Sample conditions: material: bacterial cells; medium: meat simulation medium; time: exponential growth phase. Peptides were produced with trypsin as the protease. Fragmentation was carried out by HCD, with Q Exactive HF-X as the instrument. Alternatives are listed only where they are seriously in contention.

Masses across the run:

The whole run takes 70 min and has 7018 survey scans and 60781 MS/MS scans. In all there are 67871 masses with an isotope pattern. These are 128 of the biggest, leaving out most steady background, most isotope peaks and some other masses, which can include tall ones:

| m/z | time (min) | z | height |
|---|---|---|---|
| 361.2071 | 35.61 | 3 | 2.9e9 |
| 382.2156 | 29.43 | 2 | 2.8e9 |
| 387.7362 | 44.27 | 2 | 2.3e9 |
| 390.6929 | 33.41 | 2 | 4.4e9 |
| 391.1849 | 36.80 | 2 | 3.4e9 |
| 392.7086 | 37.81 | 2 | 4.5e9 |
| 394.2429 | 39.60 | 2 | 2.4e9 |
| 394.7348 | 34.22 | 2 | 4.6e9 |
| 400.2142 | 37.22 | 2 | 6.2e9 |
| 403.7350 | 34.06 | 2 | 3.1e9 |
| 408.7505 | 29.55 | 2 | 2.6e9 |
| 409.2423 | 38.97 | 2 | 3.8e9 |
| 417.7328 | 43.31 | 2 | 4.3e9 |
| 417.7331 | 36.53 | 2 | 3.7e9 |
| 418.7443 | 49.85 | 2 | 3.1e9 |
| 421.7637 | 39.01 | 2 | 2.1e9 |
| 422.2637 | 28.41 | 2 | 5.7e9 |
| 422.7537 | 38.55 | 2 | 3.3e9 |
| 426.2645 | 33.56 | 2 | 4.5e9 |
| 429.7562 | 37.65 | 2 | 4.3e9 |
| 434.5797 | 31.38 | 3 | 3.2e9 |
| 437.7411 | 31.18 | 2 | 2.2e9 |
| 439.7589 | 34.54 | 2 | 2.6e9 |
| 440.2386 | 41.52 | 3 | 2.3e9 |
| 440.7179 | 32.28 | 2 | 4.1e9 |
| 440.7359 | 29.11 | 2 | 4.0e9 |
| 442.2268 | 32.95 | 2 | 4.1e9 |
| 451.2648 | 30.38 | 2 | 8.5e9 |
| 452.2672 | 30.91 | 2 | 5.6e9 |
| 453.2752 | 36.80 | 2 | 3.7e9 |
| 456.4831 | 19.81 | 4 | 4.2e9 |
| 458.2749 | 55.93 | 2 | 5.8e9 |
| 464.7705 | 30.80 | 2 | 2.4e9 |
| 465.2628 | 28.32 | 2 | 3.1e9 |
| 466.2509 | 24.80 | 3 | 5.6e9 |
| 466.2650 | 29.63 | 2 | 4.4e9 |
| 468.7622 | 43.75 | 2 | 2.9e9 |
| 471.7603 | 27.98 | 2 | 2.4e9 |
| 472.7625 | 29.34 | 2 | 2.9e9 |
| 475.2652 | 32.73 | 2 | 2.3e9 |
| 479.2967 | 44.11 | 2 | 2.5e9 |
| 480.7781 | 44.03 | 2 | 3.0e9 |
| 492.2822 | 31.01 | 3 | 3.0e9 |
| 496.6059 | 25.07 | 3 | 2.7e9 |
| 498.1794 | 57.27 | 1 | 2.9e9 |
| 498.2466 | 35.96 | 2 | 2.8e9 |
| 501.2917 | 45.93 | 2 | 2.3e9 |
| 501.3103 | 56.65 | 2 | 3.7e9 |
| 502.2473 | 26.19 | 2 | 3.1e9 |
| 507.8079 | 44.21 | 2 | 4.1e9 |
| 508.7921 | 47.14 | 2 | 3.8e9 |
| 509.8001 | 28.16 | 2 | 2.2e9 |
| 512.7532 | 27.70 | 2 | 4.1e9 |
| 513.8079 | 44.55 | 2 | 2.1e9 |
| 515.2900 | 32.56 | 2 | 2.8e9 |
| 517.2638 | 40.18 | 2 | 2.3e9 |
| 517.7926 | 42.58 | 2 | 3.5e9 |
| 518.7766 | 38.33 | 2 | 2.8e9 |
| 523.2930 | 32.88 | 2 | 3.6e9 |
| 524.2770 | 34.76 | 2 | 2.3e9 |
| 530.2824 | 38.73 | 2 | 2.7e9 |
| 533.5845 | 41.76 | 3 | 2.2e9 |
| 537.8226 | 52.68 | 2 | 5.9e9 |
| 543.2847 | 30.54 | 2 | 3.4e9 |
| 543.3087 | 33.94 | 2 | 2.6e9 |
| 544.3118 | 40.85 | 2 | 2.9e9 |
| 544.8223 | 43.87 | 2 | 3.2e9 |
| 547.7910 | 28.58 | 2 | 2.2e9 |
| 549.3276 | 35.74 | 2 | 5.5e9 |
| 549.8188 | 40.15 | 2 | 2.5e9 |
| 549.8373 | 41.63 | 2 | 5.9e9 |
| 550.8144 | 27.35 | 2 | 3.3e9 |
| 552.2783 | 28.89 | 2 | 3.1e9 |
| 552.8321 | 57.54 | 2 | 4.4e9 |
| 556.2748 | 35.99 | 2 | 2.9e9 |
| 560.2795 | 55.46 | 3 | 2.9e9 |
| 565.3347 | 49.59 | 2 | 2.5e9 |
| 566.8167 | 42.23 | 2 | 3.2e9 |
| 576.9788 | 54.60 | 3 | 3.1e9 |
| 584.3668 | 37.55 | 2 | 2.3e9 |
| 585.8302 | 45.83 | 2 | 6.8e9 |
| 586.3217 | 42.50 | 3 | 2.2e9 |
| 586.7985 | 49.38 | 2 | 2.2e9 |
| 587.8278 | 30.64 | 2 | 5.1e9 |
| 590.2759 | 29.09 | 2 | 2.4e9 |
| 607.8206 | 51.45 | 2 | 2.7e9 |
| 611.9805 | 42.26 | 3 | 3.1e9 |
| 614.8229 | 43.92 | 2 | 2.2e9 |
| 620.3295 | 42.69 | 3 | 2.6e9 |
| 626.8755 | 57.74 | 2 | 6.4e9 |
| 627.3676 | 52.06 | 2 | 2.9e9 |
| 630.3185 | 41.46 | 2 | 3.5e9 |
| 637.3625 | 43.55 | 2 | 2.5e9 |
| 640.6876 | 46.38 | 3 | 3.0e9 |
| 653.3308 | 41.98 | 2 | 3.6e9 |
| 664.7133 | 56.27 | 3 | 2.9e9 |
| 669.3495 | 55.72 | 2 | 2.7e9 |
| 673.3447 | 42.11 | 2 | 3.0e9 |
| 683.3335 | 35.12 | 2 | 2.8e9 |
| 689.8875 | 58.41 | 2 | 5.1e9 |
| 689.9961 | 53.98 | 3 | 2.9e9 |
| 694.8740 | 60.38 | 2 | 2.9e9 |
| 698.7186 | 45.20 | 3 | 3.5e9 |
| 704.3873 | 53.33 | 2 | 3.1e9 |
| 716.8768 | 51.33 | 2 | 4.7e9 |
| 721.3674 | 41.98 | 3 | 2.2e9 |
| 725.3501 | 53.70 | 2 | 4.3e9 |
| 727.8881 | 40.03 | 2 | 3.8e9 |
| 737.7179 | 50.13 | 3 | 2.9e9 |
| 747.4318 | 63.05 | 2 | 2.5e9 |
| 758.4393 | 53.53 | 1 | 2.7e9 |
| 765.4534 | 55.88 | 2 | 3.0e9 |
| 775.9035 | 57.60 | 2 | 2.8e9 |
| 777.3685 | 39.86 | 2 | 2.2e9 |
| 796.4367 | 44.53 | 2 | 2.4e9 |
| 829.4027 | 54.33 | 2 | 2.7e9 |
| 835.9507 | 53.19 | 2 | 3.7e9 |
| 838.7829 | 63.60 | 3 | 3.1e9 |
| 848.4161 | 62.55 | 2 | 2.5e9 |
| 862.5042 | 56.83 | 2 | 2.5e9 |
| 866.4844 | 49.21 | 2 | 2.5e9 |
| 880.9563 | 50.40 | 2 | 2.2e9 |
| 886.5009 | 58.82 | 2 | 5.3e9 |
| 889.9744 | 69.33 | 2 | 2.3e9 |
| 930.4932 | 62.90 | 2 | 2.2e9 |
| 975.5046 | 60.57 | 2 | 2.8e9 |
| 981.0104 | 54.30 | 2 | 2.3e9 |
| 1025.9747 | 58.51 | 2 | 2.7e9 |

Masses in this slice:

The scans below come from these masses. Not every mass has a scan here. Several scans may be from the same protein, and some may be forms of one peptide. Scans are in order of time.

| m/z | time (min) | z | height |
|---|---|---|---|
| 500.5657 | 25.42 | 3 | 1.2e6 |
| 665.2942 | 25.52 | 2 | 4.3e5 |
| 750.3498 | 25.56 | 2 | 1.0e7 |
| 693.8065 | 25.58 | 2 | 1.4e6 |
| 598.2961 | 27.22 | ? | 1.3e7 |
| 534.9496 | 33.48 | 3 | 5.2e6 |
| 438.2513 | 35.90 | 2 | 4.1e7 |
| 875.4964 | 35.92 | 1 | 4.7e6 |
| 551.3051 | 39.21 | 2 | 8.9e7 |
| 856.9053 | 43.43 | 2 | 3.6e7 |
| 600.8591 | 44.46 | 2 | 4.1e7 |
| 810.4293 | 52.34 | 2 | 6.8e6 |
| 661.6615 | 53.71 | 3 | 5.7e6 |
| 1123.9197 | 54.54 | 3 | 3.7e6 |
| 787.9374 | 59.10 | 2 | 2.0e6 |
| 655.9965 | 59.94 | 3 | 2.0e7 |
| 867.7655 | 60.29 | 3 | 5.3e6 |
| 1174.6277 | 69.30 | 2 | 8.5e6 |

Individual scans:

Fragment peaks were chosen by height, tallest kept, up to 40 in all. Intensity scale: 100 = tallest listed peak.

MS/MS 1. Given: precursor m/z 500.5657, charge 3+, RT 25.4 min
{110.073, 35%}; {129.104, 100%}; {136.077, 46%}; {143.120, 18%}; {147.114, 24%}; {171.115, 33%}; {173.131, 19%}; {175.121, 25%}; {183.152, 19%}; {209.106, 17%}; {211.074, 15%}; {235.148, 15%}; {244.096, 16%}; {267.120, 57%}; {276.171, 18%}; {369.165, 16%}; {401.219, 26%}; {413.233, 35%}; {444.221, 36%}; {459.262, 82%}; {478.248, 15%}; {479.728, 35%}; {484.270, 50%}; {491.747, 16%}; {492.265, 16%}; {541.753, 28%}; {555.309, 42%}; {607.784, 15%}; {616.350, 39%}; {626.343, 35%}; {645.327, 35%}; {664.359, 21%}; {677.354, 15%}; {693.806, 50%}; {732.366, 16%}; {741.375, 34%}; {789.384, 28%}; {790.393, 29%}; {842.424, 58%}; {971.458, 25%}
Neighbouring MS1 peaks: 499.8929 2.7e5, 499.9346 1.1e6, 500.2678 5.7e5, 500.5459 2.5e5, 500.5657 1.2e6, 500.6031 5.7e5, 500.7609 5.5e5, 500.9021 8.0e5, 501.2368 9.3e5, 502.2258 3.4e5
Best match: IGDDQETDAAAHTR (strong, 90%)
Ions assigned: immonium H = 110.073 | a2 = 143.120 | b2 = 171.115 | y1 = 175.121 | y2 = 276.171 | y3 = 413.233 | y4 = 484.270 | y10-NH3^2 = 541.753 | y5 = 555.309 | y11^2 = 607.784 | y6 = 626.343 | y13^2 = 693.806 | y7 = 741.375 | y8 = 842.424 | y9 = 971.458

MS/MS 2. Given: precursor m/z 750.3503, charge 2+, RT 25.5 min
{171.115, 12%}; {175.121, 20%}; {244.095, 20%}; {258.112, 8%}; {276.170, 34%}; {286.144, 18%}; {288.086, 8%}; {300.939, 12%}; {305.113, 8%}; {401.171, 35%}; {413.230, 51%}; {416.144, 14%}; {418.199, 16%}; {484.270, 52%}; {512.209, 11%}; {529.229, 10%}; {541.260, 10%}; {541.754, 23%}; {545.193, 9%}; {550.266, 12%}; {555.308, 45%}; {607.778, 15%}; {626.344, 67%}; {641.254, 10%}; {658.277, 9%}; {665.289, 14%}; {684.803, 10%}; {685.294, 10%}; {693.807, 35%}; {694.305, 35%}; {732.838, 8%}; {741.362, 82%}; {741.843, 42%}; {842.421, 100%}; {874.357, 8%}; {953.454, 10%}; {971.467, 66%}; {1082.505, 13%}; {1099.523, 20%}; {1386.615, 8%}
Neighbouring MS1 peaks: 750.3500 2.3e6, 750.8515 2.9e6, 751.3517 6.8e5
Same neutral mass as scan 1, in a different charge state and at about the same time. The peaks in common include scan 1's y4, y5, y6, y7, y8, y9, y11^2 and y13^2.
Best match: IGDDQETDAAAHTR (very strong, 99%)
Ions assigned: b2 = 171.115 | y1 = 175.121 | DQ internal = 244.095 | QE internal = 258.112 | y2 = 276.170 | b3 = 286.144 | GDD internal = 288.086 | b4 = 401.171 | y3 = 413.230 | GDDQ internal = 416.144 | y4 = 484.270 | b5-NH3 = 512.209 | b5 = 529.229 | y10-H2O^2 = 541.260 | y10-NH3^2 = 541.754 | y10^2 = 550.266 | y5 = 555.308 | y11^2 = 607.778 | y6 = 626.344 | b6-NH3 = 641.254 | b6 = 658.277 | y12^2 = 665.289 | y13-H2O^2 = 684.803 | y13-NH3^2 = 685.294 | y13^2 = 693.807 | y13^2 13C = 694.305 | y7 = 741.362 | p-NH3^2 = 741.843 | y8 = 842.421 | b8 = 874.357 | y9-H2O = 953.454 | y9 = 971.467 | y10-NH3 = 1082.505 | y10 = 1099.523 | y13 = 1386.615

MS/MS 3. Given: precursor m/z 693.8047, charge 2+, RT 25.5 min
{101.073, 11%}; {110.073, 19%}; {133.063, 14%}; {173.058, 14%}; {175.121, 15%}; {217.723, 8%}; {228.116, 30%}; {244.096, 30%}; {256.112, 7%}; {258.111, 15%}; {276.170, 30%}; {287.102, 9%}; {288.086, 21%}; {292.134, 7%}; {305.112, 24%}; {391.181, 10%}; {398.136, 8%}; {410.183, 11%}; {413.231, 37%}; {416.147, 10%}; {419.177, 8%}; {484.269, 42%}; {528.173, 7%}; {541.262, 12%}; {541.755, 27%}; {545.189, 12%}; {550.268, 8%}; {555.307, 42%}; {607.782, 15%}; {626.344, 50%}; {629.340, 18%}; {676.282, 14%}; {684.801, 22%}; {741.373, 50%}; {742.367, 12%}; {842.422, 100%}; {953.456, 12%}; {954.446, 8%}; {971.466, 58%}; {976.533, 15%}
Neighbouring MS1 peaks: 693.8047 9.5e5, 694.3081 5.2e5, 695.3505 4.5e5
Relative to scan 1, the neutral mass is about 113.08 Da lighter. Recurring here: scan 1's y3, y4, y5, y6, y7, y8, y9 and y11^2.
Best match: GDDQETDAAAHTR (very strong, 99%)
Ions assigned: immonium Q = 101.073 | immonium H = 110.073 | b2 = 173.058 | y1 = 175.121 | DQ internal = 244.096 | QE internal = 258.111 | y2 = 276.170 | b3 = 288.086 | b4-H2O = 398.136 | y3 = 413.231 | b4 = 416.147 | y4 = 484.269 | y10-H2O^2 = 541.262 | y10-NH3^2 = 541.755 | b5 = 545.189 | y10^2 = 550.268 | y5 = 555.307 | y11^2 = 607.782 | y6 = 626.344 | p-H2O^2 = 684.801 | y7 = 741.373 | y8 = 842.422 | y9-H2O = 953.456 | y9-NH3 = 954.446 | y9 = 971.466

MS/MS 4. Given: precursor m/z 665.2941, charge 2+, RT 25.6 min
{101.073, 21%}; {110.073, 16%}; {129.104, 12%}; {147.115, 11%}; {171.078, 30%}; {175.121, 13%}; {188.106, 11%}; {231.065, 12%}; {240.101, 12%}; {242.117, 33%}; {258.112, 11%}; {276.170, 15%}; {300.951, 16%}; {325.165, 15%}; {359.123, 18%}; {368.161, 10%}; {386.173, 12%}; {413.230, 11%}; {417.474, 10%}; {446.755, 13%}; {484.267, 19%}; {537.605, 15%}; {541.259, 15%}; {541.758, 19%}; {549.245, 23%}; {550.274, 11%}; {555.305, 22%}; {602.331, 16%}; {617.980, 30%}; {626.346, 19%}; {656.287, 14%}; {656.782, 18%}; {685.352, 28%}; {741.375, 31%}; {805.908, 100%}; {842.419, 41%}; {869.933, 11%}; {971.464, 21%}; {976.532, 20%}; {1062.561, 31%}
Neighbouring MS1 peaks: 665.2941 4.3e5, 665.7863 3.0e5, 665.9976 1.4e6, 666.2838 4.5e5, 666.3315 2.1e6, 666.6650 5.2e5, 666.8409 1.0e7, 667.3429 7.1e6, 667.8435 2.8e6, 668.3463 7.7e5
Relative to scan 3, the neutral mass is about 57.02 Da lighter. Recurring here: scan 3's y2, y3, y4, y5, y6, y7, y8 and y9. Shifted by that mass: scan 3's b3 to 231.065 (b2 here), b4 to 359.123 (b3 here).
Best match: DDQETDAAAHTR (very strong, 99%)
Ions assigned: immonium Q = 101.073 | immonium H = 110.073 | y1 = 175.121 | b2 = 231.065 | DAA internal = 258.112 | y2 = 276.170 | b3 = 359.123 | y3 = 413.230 | y4 = 484.267 | y10-H2O^2 = 541.259 | y10-NH3^2 = 541.758 | y5 = 555.305 | y6 = 626.346 | p-H2O^2 = 656.287 | p-NH3^2 = 656.782 | y7 = 741.375 | y8 = 842.419 | y9 = 971.464

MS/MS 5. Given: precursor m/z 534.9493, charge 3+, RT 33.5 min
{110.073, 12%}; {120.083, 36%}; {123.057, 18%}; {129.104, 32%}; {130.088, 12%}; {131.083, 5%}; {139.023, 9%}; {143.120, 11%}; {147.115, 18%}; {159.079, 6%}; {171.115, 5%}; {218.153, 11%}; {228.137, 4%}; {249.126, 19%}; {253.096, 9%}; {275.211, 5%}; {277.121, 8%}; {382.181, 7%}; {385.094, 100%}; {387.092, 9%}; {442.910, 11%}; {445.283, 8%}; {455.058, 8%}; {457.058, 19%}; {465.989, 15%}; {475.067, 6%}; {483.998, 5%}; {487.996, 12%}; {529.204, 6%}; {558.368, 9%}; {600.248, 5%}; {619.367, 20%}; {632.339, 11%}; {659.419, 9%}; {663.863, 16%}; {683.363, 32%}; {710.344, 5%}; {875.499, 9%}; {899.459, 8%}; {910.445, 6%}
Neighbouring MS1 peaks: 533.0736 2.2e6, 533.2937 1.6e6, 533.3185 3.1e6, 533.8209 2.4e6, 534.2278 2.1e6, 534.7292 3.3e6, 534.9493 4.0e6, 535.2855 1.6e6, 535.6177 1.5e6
Best match: FEHDAKDTTINLAK (very strong, 99%)
Ions assigned: immonium H = 110.073 | immonium F = 120.083 | y1-H2O = 129.104 | y1-NH3 = 130.088 | y1 = 147.115 | y2 = 218.153 | a2 = 249.126 | b2 = 277.121 | y12^3 = 442.910 | y4 = 445.283 | y5 = 558.368 | b5 = 600.248 | y6 = 659.419 | y12^2 = 663.863 | y8 = 875.499

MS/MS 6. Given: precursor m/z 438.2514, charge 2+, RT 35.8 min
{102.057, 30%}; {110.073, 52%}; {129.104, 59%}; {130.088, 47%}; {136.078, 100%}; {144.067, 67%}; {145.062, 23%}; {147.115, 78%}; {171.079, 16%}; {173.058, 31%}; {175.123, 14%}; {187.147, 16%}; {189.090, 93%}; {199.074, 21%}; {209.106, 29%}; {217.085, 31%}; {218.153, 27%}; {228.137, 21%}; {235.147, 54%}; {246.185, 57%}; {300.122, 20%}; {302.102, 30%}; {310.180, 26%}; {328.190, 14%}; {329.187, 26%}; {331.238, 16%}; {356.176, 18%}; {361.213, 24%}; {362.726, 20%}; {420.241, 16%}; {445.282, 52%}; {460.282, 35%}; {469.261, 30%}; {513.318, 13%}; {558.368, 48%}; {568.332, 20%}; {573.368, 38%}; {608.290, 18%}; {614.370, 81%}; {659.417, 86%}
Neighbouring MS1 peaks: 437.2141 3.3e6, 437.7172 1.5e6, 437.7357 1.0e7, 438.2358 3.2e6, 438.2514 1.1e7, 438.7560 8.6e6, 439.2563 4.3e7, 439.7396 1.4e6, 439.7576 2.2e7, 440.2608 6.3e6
Against scan 5, the neutral mass is about 727.34 Da lighter. The peaks in common include that scan's y1, y2, y4, y5 and y6.
Best match: DTTINLAK (very strong, 99%)
Ions assigned: y1-H2O = 129.104 | y1-NH3 = 130.088 | y1 = 147.115 | a2 = 189.090 | b2-H2O = 199.074 | b2 = 217.085 | y2 = 218.153 | b3-H2O = 300.122 | TIN internal = 329.187 | y3 = 331.238 | y4 = 445.282 | y5 = 558.368 | y6 = 659.417

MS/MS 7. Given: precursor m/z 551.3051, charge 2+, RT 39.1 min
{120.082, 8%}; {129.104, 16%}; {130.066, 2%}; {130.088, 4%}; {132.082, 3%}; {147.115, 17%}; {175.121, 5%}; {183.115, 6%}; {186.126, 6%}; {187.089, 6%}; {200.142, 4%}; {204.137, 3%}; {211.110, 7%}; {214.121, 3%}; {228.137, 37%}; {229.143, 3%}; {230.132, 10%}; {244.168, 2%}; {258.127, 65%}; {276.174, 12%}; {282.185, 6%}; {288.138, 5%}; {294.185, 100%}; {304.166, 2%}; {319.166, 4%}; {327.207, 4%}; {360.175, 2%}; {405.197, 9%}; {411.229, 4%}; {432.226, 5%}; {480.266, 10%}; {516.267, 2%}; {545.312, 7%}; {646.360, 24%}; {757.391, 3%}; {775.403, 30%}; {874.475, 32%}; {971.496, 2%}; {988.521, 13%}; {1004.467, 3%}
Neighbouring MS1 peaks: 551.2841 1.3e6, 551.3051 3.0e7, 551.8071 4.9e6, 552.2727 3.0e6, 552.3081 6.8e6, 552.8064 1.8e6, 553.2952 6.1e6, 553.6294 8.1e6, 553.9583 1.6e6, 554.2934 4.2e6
Best match: INVETLQER (very strong, 99%)
Ions assigned: y1 = 175.121 | a2 = 200.142 | b2-NH3 = 211.110 | b2 = 228.137 | y2 = 304.166 | b3 = 327.207 | y3 = 432.226 | y4 = 545.312 | y5 = 646.360 | y6-H2O = 757.391 | y6 = 775.403 | y7 = 874.475 | y8-NH3 = 971.496 | y8 = 988.521

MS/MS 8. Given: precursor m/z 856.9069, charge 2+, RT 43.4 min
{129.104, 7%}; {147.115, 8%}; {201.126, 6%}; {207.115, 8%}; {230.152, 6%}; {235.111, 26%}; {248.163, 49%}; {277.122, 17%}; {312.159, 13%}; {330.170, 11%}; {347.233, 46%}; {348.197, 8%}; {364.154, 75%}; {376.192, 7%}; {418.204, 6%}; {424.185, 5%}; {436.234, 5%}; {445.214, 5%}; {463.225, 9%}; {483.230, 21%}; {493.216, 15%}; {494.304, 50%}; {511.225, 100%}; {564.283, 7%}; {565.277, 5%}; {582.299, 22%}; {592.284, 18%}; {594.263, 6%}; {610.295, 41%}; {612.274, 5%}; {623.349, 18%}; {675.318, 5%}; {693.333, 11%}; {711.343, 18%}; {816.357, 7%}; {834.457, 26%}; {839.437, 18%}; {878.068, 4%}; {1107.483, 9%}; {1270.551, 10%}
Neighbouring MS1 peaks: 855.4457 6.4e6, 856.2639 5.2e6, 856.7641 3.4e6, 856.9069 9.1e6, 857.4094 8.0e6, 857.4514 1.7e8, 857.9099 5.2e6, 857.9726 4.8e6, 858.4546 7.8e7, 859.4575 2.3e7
Best match: ISEIYYQYNDNYK (strong, 90%)
Ions assigned: y1-H2O = 129.104 | y1 = 147.115 | b2 = 201.126 | b3-H2O = 312.159 | b3 = 330.170 | y6 = 816.357 | y8 = 1107.483 | y9 = 1270.551

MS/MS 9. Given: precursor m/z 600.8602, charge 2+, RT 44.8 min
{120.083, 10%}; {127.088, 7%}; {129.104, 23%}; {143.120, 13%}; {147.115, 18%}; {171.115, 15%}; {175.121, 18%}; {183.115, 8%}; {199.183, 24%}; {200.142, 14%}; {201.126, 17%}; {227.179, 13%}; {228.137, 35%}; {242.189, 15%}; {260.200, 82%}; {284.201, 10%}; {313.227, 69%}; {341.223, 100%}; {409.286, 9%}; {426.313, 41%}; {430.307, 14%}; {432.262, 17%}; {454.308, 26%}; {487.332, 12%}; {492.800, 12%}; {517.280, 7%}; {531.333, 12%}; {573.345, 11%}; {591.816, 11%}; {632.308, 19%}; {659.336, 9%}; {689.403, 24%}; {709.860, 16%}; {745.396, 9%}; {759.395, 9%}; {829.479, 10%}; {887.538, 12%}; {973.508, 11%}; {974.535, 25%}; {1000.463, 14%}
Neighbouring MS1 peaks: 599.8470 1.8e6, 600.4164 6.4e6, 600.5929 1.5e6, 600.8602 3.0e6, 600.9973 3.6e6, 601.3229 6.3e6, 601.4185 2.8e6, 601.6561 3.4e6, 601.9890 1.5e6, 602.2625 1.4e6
Best match: ILSSQVGLEVR (very weak, 25%)
Ions assigned: y1 = 175.121 | a2 = 199.183 | b2 = 227.179 | y5 = 573.345 | y9 = 974.535

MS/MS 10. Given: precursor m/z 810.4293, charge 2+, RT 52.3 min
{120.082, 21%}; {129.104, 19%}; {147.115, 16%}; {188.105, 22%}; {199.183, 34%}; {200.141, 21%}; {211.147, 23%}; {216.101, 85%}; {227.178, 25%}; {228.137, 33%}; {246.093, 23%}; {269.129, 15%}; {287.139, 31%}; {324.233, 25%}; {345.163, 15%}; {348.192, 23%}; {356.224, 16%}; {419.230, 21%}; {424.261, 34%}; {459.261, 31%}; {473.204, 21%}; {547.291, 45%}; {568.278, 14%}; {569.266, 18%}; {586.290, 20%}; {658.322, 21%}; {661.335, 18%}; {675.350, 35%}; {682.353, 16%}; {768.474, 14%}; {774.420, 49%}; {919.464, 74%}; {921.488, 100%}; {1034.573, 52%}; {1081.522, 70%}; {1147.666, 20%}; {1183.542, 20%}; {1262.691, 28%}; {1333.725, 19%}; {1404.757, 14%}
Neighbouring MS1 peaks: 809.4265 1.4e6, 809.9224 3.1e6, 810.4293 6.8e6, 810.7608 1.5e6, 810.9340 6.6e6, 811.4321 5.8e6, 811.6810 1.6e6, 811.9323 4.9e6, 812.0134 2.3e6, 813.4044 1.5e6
Best match: NTAADLLFVQGAAGSGK (strong, 90%)
Ions assigned: immonium F = 120.082 | y1-H2O = 129.104 | y1 = 147.115 | a2 = 188.105 | LL-CO internal = 199.183 | VQ-CO internal = 200.141 | b2 = 216.101 | LL internal = 227.178 | VQ internal = 228.137 | b3-H2O = 269.129 | b3 = 287.139 | y4 = 348.192 | y5 = 419.230 | b5 = 473.204 | y7 = 547.291 | b6-H2O = 568.278 | b6-NH3 = 569.266 | b6 = 586.290 | y8-NH3 = 658.322 | y8 = 675.350 | b7-NH3 = 682.353 | y9 = 774.420 | y10 = 921.488 | y11 = 1034.573 | y12 = 1147.666 | y13 = 1262.691 | y14 = 1333.725 | y15 = 1404.757

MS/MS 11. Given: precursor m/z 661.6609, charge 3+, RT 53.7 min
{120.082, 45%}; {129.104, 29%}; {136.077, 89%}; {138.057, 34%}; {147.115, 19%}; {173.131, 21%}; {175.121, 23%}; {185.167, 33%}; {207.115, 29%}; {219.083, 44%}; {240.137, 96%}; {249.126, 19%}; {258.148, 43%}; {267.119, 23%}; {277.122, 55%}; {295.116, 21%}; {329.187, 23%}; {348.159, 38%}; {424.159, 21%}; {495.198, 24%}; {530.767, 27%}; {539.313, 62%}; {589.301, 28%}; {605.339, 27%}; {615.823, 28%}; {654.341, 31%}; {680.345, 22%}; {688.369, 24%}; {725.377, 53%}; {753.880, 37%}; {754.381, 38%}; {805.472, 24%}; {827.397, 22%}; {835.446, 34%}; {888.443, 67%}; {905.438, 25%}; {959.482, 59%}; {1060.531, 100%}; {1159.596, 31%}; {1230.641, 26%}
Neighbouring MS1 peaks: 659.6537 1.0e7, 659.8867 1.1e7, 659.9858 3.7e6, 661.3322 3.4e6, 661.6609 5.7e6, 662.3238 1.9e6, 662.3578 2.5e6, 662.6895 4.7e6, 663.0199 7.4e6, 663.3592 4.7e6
Best match: GSLAM[Oxidation]FEAVTAYADHLNR picked at isotope +1 (very strong, 99%)
Ions assigned: immonium F = 120.082 | immonium Y = 136.077 | y1 = 175.121 | AM[Oxidation] internal = 219.083 | b3-H2O = 240.137 | FE-CO internal = 249.126 | b3 = 258.148 | M[Oxidation]F-CO internal = 267.119 | FE internal = 277.122 | M[Oxidation]F internal = 295.116 | b4 = 329.187 | FEA internal = 348.159 | M[Oxidation]FE internal = 424.159 | AM[Oxidation]FE internal = 495.198 | y9^2 = 530.767 | y4 = 539.313 | y11^2 = 615.823 | y5 = 654.341 | y12^2 = 680.345 | y6 = 725.377 | y13^2 = 753.880 | y13^2 13C = 754.381 | y14^2 = 827.397 | y7 = 888.443 | y8 = 959.482 | y9 = 1060.531 | y10 = 1159.596 | y11 = 1230.641

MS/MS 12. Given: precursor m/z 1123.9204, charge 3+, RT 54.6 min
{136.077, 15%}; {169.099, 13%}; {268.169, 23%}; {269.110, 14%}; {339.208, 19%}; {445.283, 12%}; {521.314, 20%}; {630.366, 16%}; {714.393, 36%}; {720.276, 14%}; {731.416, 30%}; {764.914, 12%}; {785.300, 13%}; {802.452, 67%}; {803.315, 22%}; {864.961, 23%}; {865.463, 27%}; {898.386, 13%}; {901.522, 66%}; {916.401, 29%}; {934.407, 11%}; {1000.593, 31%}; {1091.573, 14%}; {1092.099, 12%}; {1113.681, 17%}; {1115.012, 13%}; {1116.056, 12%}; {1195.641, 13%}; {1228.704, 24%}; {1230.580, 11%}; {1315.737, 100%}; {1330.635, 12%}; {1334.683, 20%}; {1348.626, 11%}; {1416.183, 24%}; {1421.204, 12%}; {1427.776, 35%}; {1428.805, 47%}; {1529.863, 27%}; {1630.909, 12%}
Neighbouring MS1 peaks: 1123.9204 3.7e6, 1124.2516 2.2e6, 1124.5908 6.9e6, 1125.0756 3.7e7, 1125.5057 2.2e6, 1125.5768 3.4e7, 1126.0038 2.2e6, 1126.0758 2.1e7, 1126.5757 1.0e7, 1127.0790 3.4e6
Best match: APVASIYYDGGIGDVSYLTPDGTQQANVTLKR (strong, 90%)
Ions assigned: immonium Y = 136.077 | b2 = 169.099 | b3 = 268.169 | b4 = 339.208 | b6-H2O = 521.314 | y13^2 = 714.393 | y14^2 = 764.914 | b8 = 865.463 | y23^2 = 1195.641 | y25^2 = 1334.683 | y13 = 1427.776

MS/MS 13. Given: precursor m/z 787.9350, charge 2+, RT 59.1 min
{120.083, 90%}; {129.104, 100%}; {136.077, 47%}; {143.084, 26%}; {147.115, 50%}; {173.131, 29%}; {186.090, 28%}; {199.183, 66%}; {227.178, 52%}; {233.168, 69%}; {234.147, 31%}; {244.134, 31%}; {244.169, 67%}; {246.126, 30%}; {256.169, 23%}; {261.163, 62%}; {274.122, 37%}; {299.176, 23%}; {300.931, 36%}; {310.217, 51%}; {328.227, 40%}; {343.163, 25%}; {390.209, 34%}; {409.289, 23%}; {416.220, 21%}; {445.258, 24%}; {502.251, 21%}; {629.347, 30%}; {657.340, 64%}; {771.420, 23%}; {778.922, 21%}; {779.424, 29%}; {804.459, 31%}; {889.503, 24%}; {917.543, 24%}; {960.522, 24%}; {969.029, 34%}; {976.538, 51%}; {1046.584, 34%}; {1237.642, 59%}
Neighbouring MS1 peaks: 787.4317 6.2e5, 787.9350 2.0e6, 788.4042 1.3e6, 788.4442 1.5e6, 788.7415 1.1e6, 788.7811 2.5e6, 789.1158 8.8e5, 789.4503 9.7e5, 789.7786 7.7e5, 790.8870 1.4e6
Best match: KDWVELTIENLSK (very strong, 99%)
Ions assigned: y1-H2O = 129.104 | y1 = 147.115 | y2 = 234.147 | b2 = 244.134 | b6 = 771.420 | p-H2O^2 = 778.922 | p-NH3^2 = 779.424 | y7 = 804.459 | y8 = 917.543 | y9 = 1046.584

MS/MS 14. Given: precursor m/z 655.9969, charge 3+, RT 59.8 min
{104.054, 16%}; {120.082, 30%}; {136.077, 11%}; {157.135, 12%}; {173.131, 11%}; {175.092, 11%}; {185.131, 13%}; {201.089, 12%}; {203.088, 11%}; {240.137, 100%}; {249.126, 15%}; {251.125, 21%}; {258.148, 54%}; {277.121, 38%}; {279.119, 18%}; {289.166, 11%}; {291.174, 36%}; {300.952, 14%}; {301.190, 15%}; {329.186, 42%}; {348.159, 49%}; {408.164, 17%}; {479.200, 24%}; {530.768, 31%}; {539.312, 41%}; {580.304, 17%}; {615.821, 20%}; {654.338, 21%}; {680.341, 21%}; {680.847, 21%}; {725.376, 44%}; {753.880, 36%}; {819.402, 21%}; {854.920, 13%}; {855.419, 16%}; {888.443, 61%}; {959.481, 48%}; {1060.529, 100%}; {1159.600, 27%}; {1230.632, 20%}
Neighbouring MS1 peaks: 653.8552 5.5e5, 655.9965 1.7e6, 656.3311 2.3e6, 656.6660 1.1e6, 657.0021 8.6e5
Best match: GSLAMFEAVTAYADHLNR (very strong, 99%)
Ions assigned: immonium M = 104.054 | immonium F = 120.082 | immonium Y = 136.077 | LA-CO internal = 157.135 | AM-CO internal = 175.092 | LA internal = 185.131 | EA internal = 201.089 | AM internal = 203.088 | b3-H2O = 240.137 | FE-CO internal = 249.126 | MF-CO internal = 251.125 | b3 = 258.148 | FE internal = 277.121 | MF internal = 279.119 | y2 = 289.166 | a4 = 301.190 | b4 = 329.186 | FEA internal = 348.159 | MFE internal = 408.164 | AMFE internal = 479.200 | y9^2 = 530.768 | y4 = 539.312 | y10^2 = 580.304 | y11^2 = 615.821 | y5 = 654.338 | y12^2 = 680.341 | y12^2 13C = 680.847 | y6 = 725.376 | y13^2 = 753.880 | y14^2 = 819.402 | y15^2 = 854.920 | y15^2 13C = 855.419 | y7 = 888.443 | y8 = 959.481 | y9 = 1060.529 | y10 = 1159.600 | y11 = 1230.632

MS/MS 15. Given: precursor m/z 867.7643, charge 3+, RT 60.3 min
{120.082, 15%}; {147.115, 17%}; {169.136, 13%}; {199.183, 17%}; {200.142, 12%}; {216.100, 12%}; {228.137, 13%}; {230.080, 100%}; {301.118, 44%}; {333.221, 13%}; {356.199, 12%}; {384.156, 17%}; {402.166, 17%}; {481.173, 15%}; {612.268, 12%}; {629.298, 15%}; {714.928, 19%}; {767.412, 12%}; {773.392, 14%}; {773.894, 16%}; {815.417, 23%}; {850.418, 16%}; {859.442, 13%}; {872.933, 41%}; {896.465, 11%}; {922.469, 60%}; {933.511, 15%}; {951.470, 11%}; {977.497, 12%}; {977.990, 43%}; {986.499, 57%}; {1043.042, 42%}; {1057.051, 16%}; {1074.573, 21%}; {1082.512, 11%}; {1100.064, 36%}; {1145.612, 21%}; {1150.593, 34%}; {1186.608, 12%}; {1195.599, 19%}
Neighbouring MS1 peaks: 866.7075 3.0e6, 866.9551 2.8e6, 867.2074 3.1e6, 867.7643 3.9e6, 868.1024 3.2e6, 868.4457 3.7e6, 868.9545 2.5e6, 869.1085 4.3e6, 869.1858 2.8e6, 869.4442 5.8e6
Best match: DNATNLQVDFSSLFDSERVESVK picked at isotope +1 (very strong, 99%)
Ions assigned: immonium F = 120.082 | y1 = 147.115 | NL-CO internal = 200.142 | TN internal = 216.100 | NL internal = 228.137 | b2 = 230.080 | b3 = 301.118 | y3 = 333.221 | NLQ internal = 356.199 | b4-H2O = 384.156 | b4 = 402.166 | b6-NH3 = 612.268 | b6 = 629.298 | y14^2 = 815.417 | y15^2 = 872.933 | y16^2 = 922.469 | y8 = 933.511 | y17-H2O^2 = 977.497 | y17-NH3^2 = 977.990 | y17^2 = 986.499 | y18^2 = 1043.042 | y19^2 = 1100.064 | y20^2 = 1150.593

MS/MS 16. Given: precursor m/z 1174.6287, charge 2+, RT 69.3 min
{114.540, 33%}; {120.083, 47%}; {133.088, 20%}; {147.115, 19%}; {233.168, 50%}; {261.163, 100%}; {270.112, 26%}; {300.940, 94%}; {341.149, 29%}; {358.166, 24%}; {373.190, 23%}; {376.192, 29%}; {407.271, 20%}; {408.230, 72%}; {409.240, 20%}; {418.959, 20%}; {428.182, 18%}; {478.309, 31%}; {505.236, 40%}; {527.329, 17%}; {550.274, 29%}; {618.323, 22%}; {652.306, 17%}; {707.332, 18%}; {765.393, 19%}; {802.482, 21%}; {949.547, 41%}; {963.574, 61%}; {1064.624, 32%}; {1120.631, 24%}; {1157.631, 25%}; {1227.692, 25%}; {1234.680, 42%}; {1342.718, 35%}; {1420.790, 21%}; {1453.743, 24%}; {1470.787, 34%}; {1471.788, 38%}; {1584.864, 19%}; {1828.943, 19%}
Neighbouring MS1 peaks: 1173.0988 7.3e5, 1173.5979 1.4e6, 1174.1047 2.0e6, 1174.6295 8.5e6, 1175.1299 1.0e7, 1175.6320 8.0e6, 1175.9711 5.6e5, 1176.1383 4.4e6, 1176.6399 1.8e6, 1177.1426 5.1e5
Best match: FLFIDEIQDYTPFQLAFLK (very strong, 99%)
Ions assigned: immonium F = 120.083 | y1 = 147.115 | a2 = 233.168 | b2 = 261.163 | IDE internal = 358.166 | PFQ internal = 373.190 | FID internal = 376.192 | y3 = 407.271 | b3 = 408.230 | y4 = 478.309 | FIDE internal = 505.236 | b6 = 765.393 | y8 = 963.574 | y9 = 1064.624 | y10 = 1227.692 | y11 = 1342.718 | y12-NH3 = 1453.743 | y12 = 1470.787 | y12 13C = 1471.788

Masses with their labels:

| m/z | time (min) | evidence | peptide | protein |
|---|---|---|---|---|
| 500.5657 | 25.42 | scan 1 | IGDDQETDAAAHTR | AAA family ATPase (A0AB35FZT0) |
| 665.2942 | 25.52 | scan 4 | DDQETDAAAHTR | AAA family ATPase (A0AB35FZT0) |
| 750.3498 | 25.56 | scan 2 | IGDDQETDAAAHTR | AAA family ATPase (A0AB35FZT0) |
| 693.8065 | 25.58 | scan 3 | GDDQETDAAAHTR | AAA family ATPase (A0AB35FZT0) |
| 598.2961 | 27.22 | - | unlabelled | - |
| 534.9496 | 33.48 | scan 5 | FEHDAKDTTINLAK | AAA family ATPase (A0AB35FZT0) |
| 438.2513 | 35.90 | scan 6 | DTTINLAK | AAA family ATPase (A0AB35FZT0) |
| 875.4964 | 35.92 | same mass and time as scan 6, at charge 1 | DTTINLAK | AAA family ATPase (A0AB35FZT0) |
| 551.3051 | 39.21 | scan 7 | INVETLQER | AAA family ATPase (A0AB35FZT0) |
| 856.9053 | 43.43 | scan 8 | ISEIYYQYNDNYK | AAA family ATPase (A0AB35FZT0) |
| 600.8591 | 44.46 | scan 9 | ILSSQVGLEVR (only a guess) | AAA family ATPase (A0AB35FZT0), if the peptide is right |
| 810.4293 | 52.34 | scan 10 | NTAADLLFVQGAAGSGK | AAA family ATPase (A0AB35FZT0) |
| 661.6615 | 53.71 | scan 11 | GSLAM[Oxidation]FEAVTAYADHLNR picked at isotope +1 | AAA family ATPase (A0AB35FZT0) |
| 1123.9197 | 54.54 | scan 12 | APVASIYYDGGIGDVSYLTPDGTQQANVTLKR | AAA family ATPase (A0AB35FZT0) |
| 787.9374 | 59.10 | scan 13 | KDWVELTIENLSK | AAA family ATPase (A0AB35FZT0) |
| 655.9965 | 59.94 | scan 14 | GSLAMFEAVTAYADHLNR | AAA family ATPase (A0AB35FZT0) |
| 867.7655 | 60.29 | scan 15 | DNATNLQVDFSSLFDSERVESVK picked at isotope +1 | AAA family ATPase (A0AB35FZT0) |
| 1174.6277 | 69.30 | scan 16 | FLFIDEIQDYTPFQLAFLK | AAA family ATPase (A0AB35FZT0) |

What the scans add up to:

- Scans 1, 2, 3, 4, 5, 6, 7, 8, 10, 11, 12, 13, 14, 15 and 16: 13 peptides of AAA family ATPase (KII88_06725, A0AB35FZT0). These scans cover residues 137-168, 221-237, 302-342, 363-375, 401-413, 427-440, 556-574 and 596-618 of its 789 residues. Scan 9 may belong here too.